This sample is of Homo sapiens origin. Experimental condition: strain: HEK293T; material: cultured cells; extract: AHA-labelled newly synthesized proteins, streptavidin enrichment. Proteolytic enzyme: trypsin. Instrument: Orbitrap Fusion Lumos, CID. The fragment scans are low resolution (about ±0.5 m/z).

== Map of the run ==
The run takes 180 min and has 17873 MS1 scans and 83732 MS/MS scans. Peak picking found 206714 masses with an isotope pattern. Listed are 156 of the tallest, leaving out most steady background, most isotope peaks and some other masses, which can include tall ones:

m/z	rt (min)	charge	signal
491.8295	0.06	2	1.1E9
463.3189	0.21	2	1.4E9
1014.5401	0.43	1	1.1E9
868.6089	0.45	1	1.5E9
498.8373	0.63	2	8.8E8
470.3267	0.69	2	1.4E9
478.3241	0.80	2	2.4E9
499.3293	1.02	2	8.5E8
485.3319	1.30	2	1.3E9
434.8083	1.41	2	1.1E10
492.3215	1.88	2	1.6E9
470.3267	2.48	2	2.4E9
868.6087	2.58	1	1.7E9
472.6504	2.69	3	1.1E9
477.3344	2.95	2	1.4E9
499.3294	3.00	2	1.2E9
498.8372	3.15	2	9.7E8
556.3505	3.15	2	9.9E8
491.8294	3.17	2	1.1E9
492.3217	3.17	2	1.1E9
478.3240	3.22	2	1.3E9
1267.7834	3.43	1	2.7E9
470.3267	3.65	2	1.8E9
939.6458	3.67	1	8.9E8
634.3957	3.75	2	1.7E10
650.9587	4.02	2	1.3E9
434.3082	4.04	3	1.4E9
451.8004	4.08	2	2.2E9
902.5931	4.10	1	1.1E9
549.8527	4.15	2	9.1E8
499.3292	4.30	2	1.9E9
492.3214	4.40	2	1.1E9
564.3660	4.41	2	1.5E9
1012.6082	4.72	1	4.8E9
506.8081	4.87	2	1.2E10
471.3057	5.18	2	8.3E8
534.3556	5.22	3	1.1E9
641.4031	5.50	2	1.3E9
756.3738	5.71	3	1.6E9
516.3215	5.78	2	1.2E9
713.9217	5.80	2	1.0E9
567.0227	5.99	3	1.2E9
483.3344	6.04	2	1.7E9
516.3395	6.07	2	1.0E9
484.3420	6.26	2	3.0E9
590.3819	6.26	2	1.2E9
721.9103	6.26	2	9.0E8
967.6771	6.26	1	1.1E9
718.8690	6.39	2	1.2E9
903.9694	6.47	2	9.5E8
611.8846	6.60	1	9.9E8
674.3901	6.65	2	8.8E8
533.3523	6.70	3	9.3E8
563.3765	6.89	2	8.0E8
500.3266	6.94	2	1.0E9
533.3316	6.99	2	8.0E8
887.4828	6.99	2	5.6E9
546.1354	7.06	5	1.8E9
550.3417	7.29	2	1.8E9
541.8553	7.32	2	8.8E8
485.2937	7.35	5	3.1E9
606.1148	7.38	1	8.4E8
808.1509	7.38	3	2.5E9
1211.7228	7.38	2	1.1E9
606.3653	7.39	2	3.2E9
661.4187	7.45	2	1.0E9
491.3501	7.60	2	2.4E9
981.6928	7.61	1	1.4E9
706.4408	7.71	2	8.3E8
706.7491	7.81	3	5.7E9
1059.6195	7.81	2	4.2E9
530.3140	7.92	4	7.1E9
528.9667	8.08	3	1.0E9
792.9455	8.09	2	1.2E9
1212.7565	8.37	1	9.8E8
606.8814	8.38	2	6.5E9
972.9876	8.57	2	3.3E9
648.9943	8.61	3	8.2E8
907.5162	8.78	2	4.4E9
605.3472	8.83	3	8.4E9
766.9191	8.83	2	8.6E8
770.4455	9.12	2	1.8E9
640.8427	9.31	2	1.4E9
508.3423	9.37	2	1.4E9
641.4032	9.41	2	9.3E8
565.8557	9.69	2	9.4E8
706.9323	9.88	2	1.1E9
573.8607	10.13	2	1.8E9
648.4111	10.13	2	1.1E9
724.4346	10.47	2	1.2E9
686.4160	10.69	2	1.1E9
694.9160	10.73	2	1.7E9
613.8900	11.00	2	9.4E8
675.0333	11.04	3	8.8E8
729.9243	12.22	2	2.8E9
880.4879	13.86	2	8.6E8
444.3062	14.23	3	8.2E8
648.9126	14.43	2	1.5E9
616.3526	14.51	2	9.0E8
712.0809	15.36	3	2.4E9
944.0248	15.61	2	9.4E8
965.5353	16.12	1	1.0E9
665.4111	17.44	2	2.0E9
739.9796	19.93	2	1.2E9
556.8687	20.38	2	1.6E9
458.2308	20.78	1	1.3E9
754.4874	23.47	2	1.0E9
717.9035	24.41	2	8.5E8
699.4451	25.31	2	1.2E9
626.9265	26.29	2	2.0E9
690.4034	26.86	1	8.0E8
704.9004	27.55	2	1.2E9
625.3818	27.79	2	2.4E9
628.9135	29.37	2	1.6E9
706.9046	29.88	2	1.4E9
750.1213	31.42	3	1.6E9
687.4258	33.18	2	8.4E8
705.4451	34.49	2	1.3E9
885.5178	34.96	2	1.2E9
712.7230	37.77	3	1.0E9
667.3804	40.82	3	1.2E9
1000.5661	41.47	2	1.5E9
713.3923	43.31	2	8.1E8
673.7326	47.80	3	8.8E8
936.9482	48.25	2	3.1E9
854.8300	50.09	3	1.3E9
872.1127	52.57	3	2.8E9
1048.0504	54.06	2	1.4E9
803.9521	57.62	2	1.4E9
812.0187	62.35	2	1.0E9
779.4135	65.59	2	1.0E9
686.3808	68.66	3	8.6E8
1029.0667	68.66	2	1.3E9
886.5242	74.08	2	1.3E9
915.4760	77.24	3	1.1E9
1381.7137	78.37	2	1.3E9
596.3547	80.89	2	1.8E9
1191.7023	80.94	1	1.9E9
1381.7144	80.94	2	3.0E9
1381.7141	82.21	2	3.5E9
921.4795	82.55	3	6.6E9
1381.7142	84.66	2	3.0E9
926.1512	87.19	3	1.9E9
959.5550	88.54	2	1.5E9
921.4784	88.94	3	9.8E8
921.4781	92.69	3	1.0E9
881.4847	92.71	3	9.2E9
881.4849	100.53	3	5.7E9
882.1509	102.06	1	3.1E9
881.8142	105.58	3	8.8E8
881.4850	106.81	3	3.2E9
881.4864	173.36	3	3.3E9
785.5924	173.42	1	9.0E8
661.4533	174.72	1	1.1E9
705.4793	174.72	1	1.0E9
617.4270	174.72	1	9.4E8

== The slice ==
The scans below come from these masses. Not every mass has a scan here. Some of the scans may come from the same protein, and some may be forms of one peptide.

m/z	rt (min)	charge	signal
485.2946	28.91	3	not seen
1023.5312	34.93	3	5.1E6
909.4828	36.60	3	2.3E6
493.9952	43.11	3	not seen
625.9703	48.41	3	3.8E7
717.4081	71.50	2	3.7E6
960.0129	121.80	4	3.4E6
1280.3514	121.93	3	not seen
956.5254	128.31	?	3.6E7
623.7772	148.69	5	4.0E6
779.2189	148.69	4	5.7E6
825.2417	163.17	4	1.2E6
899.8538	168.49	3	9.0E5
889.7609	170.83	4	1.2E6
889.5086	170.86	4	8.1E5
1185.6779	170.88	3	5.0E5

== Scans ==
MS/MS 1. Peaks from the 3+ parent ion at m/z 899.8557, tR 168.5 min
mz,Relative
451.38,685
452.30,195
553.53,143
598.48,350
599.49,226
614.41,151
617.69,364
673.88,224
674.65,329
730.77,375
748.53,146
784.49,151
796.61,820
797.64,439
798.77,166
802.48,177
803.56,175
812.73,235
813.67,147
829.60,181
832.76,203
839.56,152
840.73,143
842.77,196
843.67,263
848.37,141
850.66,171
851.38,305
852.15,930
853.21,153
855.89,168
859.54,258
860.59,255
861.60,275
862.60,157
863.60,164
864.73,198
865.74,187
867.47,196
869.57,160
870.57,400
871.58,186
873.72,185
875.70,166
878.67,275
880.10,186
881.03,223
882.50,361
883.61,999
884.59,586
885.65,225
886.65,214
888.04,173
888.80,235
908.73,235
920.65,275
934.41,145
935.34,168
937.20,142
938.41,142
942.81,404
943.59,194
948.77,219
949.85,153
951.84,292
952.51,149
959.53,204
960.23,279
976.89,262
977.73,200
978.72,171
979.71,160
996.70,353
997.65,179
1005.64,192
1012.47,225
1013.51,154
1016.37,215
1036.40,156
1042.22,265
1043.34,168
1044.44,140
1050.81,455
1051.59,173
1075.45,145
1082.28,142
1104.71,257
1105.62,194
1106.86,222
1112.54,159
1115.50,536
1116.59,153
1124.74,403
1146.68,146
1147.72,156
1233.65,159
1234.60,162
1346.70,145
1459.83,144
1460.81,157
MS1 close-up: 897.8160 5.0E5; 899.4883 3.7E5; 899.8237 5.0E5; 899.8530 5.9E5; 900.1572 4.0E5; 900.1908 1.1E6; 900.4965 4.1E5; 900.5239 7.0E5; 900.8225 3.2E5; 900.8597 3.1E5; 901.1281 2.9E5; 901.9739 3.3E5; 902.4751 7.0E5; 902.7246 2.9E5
Peak annotations:
y1 451.38
y2 598.48
y4 796.61
y5 883.61
y6 996.70
y7 1124.74
b6 1005.64
b7 1104.71
b8++ 617.69
b9++ 673.88
b10++ 730.77
b12++ 851.38
b14++ 951.84
b16++ 1050.81
b14-H2O++ 942.81
y5 13C 884.59
y6 13C 997.65
b7 13C 1105.62
Match: (tmtpro)-FLSH(ox)SLVELLNQISPTFK(tmtpro), probability 0.65; else something else, probability 0.35

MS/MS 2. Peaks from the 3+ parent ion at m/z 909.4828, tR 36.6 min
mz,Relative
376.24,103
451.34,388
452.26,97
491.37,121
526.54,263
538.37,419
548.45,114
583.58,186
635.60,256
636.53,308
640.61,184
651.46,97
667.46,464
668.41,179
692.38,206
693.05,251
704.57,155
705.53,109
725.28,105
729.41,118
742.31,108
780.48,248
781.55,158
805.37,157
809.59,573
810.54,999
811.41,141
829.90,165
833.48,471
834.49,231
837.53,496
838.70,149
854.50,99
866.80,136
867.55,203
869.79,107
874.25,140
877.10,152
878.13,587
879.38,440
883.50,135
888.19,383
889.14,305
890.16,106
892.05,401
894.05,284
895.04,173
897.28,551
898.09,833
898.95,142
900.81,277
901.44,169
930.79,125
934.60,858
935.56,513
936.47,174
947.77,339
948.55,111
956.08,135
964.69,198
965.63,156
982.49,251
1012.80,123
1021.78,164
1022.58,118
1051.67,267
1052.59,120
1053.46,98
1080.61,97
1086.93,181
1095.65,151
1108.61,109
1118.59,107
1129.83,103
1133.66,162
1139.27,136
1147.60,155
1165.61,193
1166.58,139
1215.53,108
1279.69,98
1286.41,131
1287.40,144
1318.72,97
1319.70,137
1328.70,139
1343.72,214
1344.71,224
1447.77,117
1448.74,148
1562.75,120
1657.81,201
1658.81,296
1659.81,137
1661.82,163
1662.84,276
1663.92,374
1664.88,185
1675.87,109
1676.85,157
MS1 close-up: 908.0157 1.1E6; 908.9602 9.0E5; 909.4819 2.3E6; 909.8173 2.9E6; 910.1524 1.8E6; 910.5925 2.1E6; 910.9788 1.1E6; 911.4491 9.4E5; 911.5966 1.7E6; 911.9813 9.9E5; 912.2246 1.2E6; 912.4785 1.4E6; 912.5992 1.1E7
Peak annotations:
y1 451.34
y2 538.37
y3 667.46
y4 780.48
y5 867.55
y7 1051.67
y7++ 526.54
y8 1108.61
y9 1165.61
y9++ 583.58
y10 1279.69
y10++ 640.61
y15++ 897.28
y16++ 947.77
b1 376.24
b5 833.48
b6 934.60
b8 1118.59
b10 1318.72
b11 1447.77
b14 1675.87
b16++ 930.79
y15-H2O++ 888.19
b15-H2O++ 878.13
y1 13C 452.26
y3 13C 668.41
b5 13C 834.49
b6 13C 935.56
y7 13C 1052.59
y9 13C 1166.58
Match: (tmtpro)-ASQLETPSSLENGGPSSLESK(tmtpro), probability 0.99

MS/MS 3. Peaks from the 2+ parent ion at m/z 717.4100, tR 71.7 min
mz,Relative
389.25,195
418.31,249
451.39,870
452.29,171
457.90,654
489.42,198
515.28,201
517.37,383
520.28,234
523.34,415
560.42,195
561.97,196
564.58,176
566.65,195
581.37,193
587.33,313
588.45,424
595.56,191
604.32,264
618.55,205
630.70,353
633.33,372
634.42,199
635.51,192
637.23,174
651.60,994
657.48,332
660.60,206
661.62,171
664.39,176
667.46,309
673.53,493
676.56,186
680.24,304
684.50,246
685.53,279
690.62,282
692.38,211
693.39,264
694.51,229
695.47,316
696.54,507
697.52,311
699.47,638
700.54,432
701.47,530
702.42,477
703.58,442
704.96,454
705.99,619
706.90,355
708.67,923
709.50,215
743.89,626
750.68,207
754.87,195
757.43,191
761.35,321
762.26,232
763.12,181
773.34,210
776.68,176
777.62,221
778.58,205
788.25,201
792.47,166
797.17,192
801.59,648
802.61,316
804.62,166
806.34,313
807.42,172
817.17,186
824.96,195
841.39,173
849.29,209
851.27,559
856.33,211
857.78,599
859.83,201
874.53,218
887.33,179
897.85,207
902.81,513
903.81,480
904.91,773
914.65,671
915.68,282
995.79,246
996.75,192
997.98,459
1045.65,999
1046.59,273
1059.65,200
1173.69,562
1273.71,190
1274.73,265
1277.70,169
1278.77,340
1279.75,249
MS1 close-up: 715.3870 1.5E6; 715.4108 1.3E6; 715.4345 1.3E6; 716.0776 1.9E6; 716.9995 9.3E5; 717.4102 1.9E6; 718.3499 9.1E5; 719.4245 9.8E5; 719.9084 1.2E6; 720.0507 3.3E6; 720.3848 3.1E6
Peak annotations:
y3 389.25
y4 520.28
y5 633.33
y6 761.35
y7 874.53
b1 418.31
b2 489.42
b3 560.42
b4 673.53
b5 801.59
b6 914.65
b7 1045.65
b8 1173.69
precursor-H2O++ 708.67
y5 13C 634.42
b5 13C 802.61
b6 13C 915.68
b7 13C 1046.59
Match: (tmtpro)-LAALQLMQQN, probability 0.99

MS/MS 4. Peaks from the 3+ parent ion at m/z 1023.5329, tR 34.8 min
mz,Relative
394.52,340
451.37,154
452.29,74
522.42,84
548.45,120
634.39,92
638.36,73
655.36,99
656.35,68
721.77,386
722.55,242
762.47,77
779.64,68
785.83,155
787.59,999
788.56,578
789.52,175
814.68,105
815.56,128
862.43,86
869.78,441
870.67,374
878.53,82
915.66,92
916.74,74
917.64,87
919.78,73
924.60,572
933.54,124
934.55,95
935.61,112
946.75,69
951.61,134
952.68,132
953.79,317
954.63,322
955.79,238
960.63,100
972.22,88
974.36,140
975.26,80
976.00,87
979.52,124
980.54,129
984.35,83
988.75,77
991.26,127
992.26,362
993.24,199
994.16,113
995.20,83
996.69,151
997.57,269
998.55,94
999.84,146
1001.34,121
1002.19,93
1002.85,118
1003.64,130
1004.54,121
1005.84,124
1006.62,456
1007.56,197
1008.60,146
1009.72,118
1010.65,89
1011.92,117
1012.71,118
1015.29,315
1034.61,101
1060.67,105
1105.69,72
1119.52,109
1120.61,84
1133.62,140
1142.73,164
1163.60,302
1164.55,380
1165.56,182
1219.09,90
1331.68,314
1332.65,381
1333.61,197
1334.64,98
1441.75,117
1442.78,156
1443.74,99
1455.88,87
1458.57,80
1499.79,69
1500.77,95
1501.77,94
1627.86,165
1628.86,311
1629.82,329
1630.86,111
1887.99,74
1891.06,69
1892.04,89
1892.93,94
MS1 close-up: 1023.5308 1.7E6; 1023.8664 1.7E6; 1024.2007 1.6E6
Peak annotations:
y1 451.37
y2 522.42
y5 787.59
y5++ 394.52
y6 915.66
y7 1002.85
y12 1441.75
y12++ 721.77
y14++ 785.83
y16++ 869.78
y18++ 953.79
b3 634.39
b5 862.43
b6 933.54
b7 1034.61
b8 1163.60
b10 1331.68
b12 1499.79
b14 1627.86
b14++ 814.68
b18++ 1005.84
y18-H2O 1887.99
b18-H2O++ 996.69
y5 13C 788.56
b6 13C 934.55
Match: (tmtpro)-AEEPMATEPAPAGAPGDLGSQPPAAK(tmtpro), probability 0.99

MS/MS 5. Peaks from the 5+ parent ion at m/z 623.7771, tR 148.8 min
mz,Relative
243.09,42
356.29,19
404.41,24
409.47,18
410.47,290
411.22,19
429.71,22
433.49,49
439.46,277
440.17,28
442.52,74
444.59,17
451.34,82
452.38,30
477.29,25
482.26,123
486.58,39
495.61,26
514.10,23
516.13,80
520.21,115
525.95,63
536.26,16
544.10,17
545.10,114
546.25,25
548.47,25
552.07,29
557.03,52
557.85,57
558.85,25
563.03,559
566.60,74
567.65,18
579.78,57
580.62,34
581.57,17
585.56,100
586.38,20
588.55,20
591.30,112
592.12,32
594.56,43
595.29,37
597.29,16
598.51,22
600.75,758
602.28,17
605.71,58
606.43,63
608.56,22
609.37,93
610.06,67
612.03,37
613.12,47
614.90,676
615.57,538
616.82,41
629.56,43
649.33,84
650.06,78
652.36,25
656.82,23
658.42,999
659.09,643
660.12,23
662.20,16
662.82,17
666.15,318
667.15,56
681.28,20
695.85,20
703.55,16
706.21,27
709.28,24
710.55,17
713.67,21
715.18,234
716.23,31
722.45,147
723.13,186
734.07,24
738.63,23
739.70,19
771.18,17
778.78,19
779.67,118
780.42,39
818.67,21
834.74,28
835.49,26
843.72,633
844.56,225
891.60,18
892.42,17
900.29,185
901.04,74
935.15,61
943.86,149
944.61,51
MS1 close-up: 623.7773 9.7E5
Peak annotations:
y1 451.34
y5++ 614.90
y6++ 658.42
y7++ 715.18
b3 652.36
b7++ 545.10
b8++ 609.37
b9++ 666.15
b10++ 722.45
b11++ 779.67
b12++ 843.72
b13++ 900.29
b14++ 943.86
Match: (tmtpro)-FLSHSLVELLNQISPTFK(tmtpro)K(tmtpro) isolated at M+1, probability 0.95

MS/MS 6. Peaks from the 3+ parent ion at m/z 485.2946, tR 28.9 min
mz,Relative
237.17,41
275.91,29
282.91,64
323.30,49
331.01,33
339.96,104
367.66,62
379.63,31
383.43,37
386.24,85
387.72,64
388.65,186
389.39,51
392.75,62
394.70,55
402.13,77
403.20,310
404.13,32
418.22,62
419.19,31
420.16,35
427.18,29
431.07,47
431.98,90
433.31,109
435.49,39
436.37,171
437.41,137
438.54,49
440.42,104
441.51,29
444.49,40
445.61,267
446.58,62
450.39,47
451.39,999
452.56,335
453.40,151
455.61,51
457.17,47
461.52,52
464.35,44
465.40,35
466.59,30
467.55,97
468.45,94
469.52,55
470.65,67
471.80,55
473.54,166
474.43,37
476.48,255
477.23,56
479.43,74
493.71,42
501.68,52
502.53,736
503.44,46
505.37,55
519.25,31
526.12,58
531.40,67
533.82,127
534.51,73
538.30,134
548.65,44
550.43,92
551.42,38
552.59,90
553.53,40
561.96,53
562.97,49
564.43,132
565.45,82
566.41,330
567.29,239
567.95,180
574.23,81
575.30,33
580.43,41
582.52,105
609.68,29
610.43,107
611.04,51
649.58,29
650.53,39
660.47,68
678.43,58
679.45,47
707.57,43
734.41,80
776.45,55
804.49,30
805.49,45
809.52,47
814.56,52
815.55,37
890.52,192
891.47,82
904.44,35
Peak annotations:
y1 451.39
y2 564.43
b2 531.40
b3 660.47
b5 890.52
b6++ 502.53
y1-H2O 433.31
b4++ or y4-H2O++ 388.65
y1 13C 452.56
b5 13C 891.47
Match: (tmtpro)-ILEDDLK(tmtpro), probability 0.70; else something else, probability 0.30

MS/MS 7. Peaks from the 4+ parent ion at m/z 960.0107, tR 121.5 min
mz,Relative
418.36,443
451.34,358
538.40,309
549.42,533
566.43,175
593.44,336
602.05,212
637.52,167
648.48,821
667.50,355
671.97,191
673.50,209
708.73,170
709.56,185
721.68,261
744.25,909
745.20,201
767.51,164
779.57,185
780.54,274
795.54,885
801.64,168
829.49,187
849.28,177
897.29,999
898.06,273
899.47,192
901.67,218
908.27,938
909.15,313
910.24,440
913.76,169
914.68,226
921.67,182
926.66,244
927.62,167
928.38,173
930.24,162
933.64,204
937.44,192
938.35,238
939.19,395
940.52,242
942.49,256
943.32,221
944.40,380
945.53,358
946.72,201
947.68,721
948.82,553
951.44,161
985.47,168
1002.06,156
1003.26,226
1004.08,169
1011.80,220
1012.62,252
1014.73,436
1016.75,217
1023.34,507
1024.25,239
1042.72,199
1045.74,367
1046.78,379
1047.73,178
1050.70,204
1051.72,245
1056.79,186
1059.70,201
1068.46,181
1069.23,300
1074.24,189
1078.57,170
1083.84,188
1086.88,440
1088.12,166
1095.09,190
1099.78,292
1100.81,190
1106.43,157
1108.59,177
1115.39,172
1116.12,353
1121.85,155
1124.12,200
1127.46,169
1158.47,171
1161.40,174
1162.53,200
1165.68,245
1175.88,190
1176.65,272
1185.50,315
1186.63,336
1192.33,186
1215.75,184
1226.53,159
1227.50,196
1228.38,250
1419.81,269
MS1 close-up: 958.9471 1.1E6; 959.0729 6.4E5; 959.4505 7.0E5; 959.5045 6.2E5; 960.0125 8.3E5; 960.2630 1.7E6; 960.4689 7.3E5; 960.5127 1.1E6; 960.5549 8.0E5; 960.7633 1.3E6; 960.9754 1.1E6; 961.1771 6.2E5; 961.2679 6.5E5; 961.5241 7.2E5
Against scan 2, the neutral mass is about 1110.59 Da heavier. Recurring here: scan 2's y2, y3, y4, y7, y8, y9, y15++ and y16++.
Peak annotations:
y1 451.34
y2 538.40
y3 667.50
y4 780.54
y7 1051.72
y8 1108.59
y9 1165.68
y15++ 897.29
y16++ 947.68
b1 418.36
b4 673.50
b5 801.64
b6 914.68
b7 1045.74
b16++ 1023.34
b18++ 1115.39
Match: (tmtpro)-LAALQLMQQNASQLETPSSLENGGPSSLESK(tmtpro), probability 0.99

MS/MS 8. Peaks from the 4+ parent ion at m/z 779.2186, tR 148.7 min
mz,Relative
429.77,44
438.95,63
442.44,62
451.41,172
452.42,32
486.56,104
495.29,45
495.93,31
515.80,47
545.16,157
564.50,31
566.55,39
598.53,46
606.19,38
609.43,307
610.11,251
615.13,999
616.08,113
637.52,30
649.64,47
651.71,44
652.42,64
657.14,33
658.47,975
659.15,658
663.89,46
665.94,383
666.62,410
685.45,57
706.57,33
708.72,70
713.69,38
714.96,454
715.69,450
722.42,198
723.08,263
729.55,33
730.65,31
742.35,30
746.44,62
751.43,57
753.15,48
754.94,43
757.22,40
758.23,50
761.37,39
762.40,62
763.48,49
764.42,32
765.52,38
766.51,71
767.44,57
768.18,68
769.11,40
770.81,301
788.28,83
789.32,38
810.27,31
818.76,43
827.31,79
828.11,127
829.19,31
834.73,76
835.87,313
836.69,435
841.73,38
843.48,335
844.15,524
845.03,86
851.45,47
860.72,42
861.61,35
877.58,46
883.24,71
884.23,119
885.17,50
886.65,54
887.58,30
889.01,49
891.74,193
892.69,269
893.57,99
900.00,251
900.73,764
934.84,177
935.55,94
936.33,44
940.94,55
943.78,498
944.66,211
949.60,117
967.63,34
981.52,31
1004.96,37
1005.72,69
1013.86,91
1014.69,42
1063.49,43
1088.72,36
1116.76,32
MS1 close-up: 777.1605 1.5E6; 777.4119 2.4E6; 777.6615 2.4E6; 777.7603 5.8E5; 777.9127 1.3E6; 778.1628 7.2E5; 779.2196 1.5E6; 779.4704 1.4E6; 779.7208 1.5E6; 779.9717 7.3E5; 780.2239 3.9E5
Peak annotations:
y1 451.41
y5++ 615.13
y6++ 658.47
y7++ 714.96
y9++ 835.87
y10++ 892.69
y12++ 1013.86
b3 652.42
b7 1088.72
b7++ 545.16
b8++ 609.43
b9++ 665.94
b10++ 722.42
b12++ 843.48
b13++ 900.00
b14++ 943.78
Match: (tmtpro)-FLSHSLVELLNQISPTFK(tmtpro)K(tmtpro), probability 0.99

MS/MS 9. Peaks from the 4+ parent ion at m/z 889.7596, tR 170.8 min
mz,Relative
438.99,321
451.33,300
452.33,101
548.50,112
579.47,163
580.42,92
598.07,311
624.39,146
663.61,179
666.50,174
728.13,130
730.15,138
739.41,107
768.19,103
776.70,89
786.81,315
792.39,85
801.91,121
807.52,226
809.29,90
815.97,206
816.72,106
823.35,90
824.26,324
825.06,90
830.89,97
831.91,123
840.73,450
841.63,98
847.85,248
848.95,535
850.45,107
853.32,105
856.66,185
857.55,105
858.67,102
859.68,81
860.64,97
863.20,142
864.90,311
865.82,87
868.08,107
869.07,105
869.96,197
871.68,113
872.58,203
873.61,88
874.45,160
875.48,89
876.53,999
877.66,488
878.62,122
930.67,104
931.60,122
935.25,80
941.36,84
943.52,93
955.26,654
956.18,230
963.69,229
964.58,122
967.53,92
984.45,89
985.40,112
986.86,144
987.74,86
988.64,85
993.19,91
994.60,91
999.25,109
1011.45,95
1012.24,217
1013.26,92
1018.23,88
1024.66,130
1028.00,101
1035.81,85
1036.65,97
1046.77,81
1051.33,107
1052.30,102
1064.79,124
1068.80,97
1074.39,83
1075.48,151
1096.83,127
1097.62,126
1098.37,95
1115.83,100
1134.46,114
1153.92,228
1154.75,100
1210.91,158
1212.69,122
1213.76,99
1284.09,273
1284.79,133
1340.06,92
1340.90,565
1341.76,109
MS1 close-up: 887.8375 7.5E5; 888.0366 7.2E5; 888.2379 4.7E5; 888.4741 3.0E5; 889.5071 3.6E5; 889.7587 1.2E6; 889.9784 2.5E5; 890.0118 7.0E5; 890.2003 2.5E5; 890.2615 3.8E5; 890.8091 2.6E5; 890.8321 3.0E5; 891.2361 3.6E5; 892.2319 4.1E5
Peak annotations:
y1 451.33
y2 579.47
y3 666.50
y5 876.53
y5++ 438.99
b3 624.39
b9 1212.69
b13++ 848.95
b15++ 955.26
b20++ 1210.91
b22++ 1340.90
y5 13C 877.66
b9 13C 1213.76
Match: (tmtpro)-FTAPSM(ox)ASVLEQLNVIN(deam)GILFIPLSQK(tmtpro), probability 0.40; else (tmtpro)-FTAPSM(ox)ASVLEQ(deam)LNVINGILFIPLSQK(tmtpro), probability 0.25; else (tmtpro)-FTAPSM(ox)ASVLEQLNVINGILFIPLSQK(tmtpro) isolated at M+1, probability 0.10; else (tmtpro)-FTAPSM(ox)ASVLEQLN(deam)VINGILFIPLSQK(tmtpro), probability 0.05

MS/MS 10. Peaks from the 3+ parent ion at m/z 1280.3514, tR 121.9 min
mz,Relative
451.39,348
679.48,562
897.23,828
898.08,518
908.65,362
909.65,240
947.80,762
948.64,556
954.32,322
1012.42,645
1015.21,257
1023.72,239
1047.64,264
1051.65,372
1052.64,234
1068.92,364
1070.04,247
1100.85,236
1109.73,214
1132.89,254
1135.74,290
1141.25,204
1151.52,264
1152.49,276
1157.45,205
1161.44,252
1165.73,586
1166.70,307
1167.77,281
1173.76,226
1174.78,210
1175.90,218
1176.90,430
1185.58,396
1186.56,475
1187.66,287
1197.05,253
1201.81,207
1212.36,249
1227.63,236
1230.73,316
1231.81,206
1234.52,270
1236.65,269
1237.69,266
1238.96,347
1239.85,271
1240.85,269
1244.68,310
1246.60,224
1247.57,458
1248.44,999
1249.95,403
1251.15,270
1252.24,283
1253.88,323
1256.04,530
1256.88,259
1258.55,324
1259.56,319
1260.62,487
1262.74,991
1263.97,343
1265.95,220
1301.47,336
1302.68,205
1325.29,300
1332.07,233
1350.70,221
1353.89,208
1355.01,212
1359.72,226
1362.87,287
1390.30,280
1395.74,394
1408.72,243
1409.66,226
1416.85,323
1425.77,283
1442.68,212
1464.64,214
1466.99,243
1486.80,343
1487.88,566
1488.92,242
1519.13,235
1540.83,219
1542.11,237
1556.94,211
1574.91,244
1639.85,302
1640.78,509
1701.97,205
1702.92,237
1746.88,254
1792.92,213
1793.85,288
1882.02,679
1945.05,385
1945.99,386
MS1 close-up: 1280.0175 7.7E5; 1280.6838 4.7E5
Peak annotations:
y1 451.39
y6 954.32
y7 1051.65
y9 1165.73
y11 1408.72
y15 1792.92
y15++ 897.23
y16++ 947.80
y17++ 1012.42
y18++ 1068.92
y19++ 1132.89
y26++ 1519.13
y28++ 1639.85
b8 1173.76
b10 1416.85
b11 1487.88
b12 1574.91
b13 1702.92
b15 1945.05
b16++ 1023.72
b25++ 1442.68
b12-H2O 1556.94
y7 13C 1052.64
y9 13C 1166.70
b8 13C 1174.78
y11 13C 1409.66
b11 13C 1488.92
y15 13C 1793.85
b15 13C 1945.99
Match: (tmtpro)-LAALQLMQQN(deam)ASQLETPSSLENGGPSSLESK(tmtpro) isolated at M+1, probability 0.25; else (tmtpro)-LAALQLMQQNASQLETPSSLEN(deam)GGPSSLESK(tmtpro) isolated at M+1, probability 0.20; else (tmtpro)-LAALQLMQQ(deam)NASQLETPSSLENGGPSSLESK(tmtpro) isolated at M+1, probability 0.15; else (tmtpro)-LAALQLMQ(deam)QNASQLETPSSLENGGPSSLESK(tmtpro) isolated at M+1, probability 0.15; else something else, probability 0.25

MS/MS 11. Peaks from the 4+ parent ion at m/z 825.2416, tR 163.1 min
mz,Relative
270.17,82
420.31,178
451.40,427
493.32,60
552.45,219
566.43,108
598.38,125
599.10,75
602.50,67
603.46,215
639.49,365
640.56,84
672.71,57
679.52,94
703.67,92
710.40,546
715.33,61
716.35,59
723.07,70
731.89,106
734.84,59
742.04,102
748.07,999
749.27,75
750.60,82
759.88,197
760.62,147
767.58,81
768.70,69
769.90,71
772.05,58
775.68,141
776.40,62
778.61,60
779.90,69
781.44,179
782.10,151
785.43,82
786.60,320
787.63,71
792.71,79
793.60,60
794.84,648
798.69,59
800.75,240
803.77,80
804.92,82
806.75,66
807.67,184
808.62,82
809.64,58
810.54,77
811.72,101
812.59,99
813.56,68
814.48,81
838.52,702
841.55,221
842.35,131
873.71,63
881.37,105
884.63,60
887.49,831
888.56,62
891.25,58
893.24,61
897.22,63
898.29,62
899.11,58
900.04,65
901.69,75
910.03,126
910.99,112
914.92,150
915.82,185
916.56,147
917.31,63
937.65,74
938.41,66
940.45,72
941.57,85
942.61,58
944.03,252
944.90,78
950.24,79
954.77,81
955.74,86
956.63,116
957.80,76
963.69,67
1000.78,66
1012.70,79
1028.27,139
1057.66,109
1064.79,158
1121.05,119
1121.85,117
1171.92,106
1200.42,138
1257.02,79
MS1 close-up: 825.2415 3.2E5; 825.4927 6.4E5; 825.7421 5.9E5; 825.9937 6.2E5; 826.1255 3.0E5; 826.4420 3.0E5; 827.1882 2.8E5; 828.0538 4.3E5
Peak annotations:
y1 451.40
y2 552.45
y3 639.49
y4 786.60
y6 956.63
y7 1057.66
b2 838.52
b5++ 598.38
b7++ 703.67
b9++ 841.55
b12++ 1000.78
b15++ 1171.92
b16++ 1200.42
b17++ 1257.02
a2 810.54
b4-H2O or b13++ 1064.79
y3 13C 640.56
y4 13C 787.63
Match: (tmtpro)-K(tmtpro)TFPLPLLYFGNQITGLFSTK(tmtpro), probability 0.99

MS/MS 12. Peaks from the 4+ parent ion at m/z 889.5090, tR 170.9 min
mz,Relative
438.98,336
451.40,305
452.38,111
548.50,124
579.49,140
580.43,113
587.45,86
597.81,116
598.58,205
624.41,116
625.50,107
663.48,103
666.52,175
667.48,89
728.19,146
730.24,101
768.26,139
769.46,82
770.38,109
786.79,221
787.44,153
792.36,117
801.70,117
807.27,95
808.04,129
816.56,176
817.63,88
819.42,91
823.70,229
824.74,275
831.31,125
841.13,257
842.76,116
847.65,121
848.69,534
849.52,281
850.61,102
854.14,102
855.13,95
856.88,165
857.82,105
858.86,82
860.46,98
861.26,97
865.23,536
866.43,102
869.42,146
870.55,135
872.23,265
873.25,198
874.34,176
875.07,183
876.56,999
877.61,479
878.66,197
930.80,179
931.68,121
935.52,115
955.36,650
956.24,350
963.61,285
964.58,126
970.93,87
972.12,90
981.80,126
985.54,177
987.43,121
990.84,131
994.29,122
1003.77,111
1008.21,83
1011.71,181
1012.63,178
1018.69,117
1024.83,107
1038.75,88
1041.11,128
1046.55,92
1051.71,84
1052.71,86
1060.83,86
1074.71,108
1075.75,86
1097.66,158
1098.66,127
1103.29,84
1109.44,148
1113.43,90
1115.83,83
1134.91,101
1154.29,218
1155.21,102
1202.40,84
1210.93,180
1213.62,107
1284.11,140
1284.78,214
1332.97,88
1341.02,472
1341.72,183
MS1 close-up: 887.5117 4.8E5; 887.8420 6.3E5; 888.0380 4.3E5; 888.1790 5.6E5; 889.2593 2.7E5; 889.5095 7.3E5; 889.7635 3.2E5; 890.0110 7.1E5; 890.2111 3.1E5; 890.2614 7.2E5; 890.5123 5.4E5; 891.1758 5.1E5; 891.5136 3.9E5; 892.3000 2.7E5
Peak annotations:
y1 451.40
y2 579.49
y3 666.52
y5 876.56
y5++ 438.98
y14++ 930.80
y15++ 987.43
y17++ 1115.83
b3 624.41
b8 1113.43
b13++ 848.69
b16++ 1011.71
b15++ or b6 955.36
y3 13C 667.48
y5 13C 877.61
Match: (tmtpro)-FTAPSM(ox)ASVLEQLNVINGILFIPLSQK(tmtpro), probability 0.99

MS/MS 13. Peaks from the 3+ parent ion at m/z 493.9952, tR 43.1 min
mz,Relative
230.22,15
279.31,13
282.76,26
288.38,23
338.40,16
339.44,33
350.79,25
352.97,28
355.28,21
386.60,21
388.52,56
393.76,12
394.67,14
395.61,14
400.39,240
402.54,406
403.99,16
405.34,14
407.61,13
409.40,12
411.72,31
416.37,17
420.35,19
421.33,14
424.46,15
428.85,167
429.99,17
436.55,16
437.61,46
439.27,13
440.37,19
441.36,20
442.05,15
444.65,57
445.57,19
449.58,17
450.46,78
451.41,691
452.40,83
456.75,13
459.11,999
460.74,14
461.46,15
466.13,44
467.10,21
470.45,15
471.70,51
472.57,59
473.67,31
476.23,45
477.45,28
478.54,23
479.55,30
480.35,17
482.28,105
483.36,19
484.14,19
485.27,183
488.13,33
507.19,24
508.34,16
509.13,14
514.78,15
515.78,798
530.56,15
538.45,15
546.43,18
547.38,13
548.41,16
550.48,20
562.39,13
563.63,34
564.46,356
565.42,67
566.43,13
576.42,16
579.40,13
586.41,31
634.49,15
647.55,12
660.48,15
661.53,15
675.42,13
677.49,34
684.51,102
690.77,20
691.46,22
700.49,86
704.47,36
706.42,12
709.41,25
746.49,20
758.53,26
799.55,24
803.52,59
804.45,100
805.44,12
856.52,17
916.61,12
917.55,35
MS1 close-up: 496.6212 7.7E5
Peak annotations:
y1 451.41
y2 564.46
y3 677.49
b4 704.47
b5 803.52
b5++ 402.54
b6++ 459.11
b7++ 515.78
y1 13C 452.40
y2 13C 565.42
Match: (tmtpro)-TGIQVLLK(tmtpro), probability 0.98

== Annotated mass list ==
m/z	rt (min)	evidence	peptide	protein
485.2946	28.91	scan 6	(tmtpro)-ILEDDLK(tmtpro) (uncertain)	-
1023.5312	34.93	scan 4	(tmtpro)-AEEPMATEPAPAGAPGDLGSQPPAAK(tmtpro)	CLUH
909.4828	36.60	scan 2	(tmtpro)-ASQLETPSSLENGGPSSLESK(tmtpro)	CLUH
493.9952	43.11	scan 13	(tmtpro)-TGIQVLLK(tmtpro)	CLUH
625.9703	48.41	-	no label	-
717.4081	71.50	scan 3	(tmtpro)-LAALQLMQQN	CLUH
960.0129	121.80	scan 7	(tmtpro)-LAALQLMQQNASQLETPSSLENGGPSSLESK(tmtpro)	CLUH
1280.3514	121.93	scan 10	(tmtpro)-LAALQLMQQN(deam)ASQLETPSSLENGGPSSLESK(tmtpro) isolated at M+1 (only a guess)	CLUH, if the peptide is right
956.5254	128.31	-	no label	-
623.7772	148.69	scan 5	(tmtpro)-FLSHSLVELLNQISPTFK(tmtpro)K(tmtpro) isolated at M+1	CLUH
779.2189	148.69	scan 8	(tmtpro)-FLSHSLVELLNQISPTFK(tmtpro)K(tmtpro)	CLUH
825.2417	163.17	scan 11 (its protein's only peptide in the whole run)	(tmtpro)-K(tmtpro)TFPLPLLYFGNQITGLFSTK(tmtpro)	SLC35D1 (rests on one peptide)
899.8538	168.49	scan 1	(tmtpro)-FLSH(ox)SLVELLNQISPTFK(tmtpro) (uncertain)	CLUH, if the peptide is right
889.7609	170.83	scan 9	(tmtpro)-FTAPSM(ox)ASVLEQLNVIN(deam)GILFIPLSQK(tmtpro) (uncertain)	CLUH
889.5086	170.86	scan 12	(tmtpro)-FTAPSM(ox)ASVLEQLNVINGILFIPLSQK(tmtpro)	CLUH
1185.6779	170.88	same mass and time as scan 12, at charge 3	(tmtpro)-FTAPSM(ox)ASVLEQLNVINGILFIPLSQK(tmtpro)	CLUH

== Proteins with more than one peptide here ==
- Scans 2, 3, 4, 5, 7, 8, 9, 12 and 13: 7 peptides of Clustered mitochondria protein homolog (CLUH, O75153). These scans cover residues 277-295, 623-653, 937-944, 1225-1251 and 1276-1301 of its 1309 residues. Scans 1 and 10 may belong here too.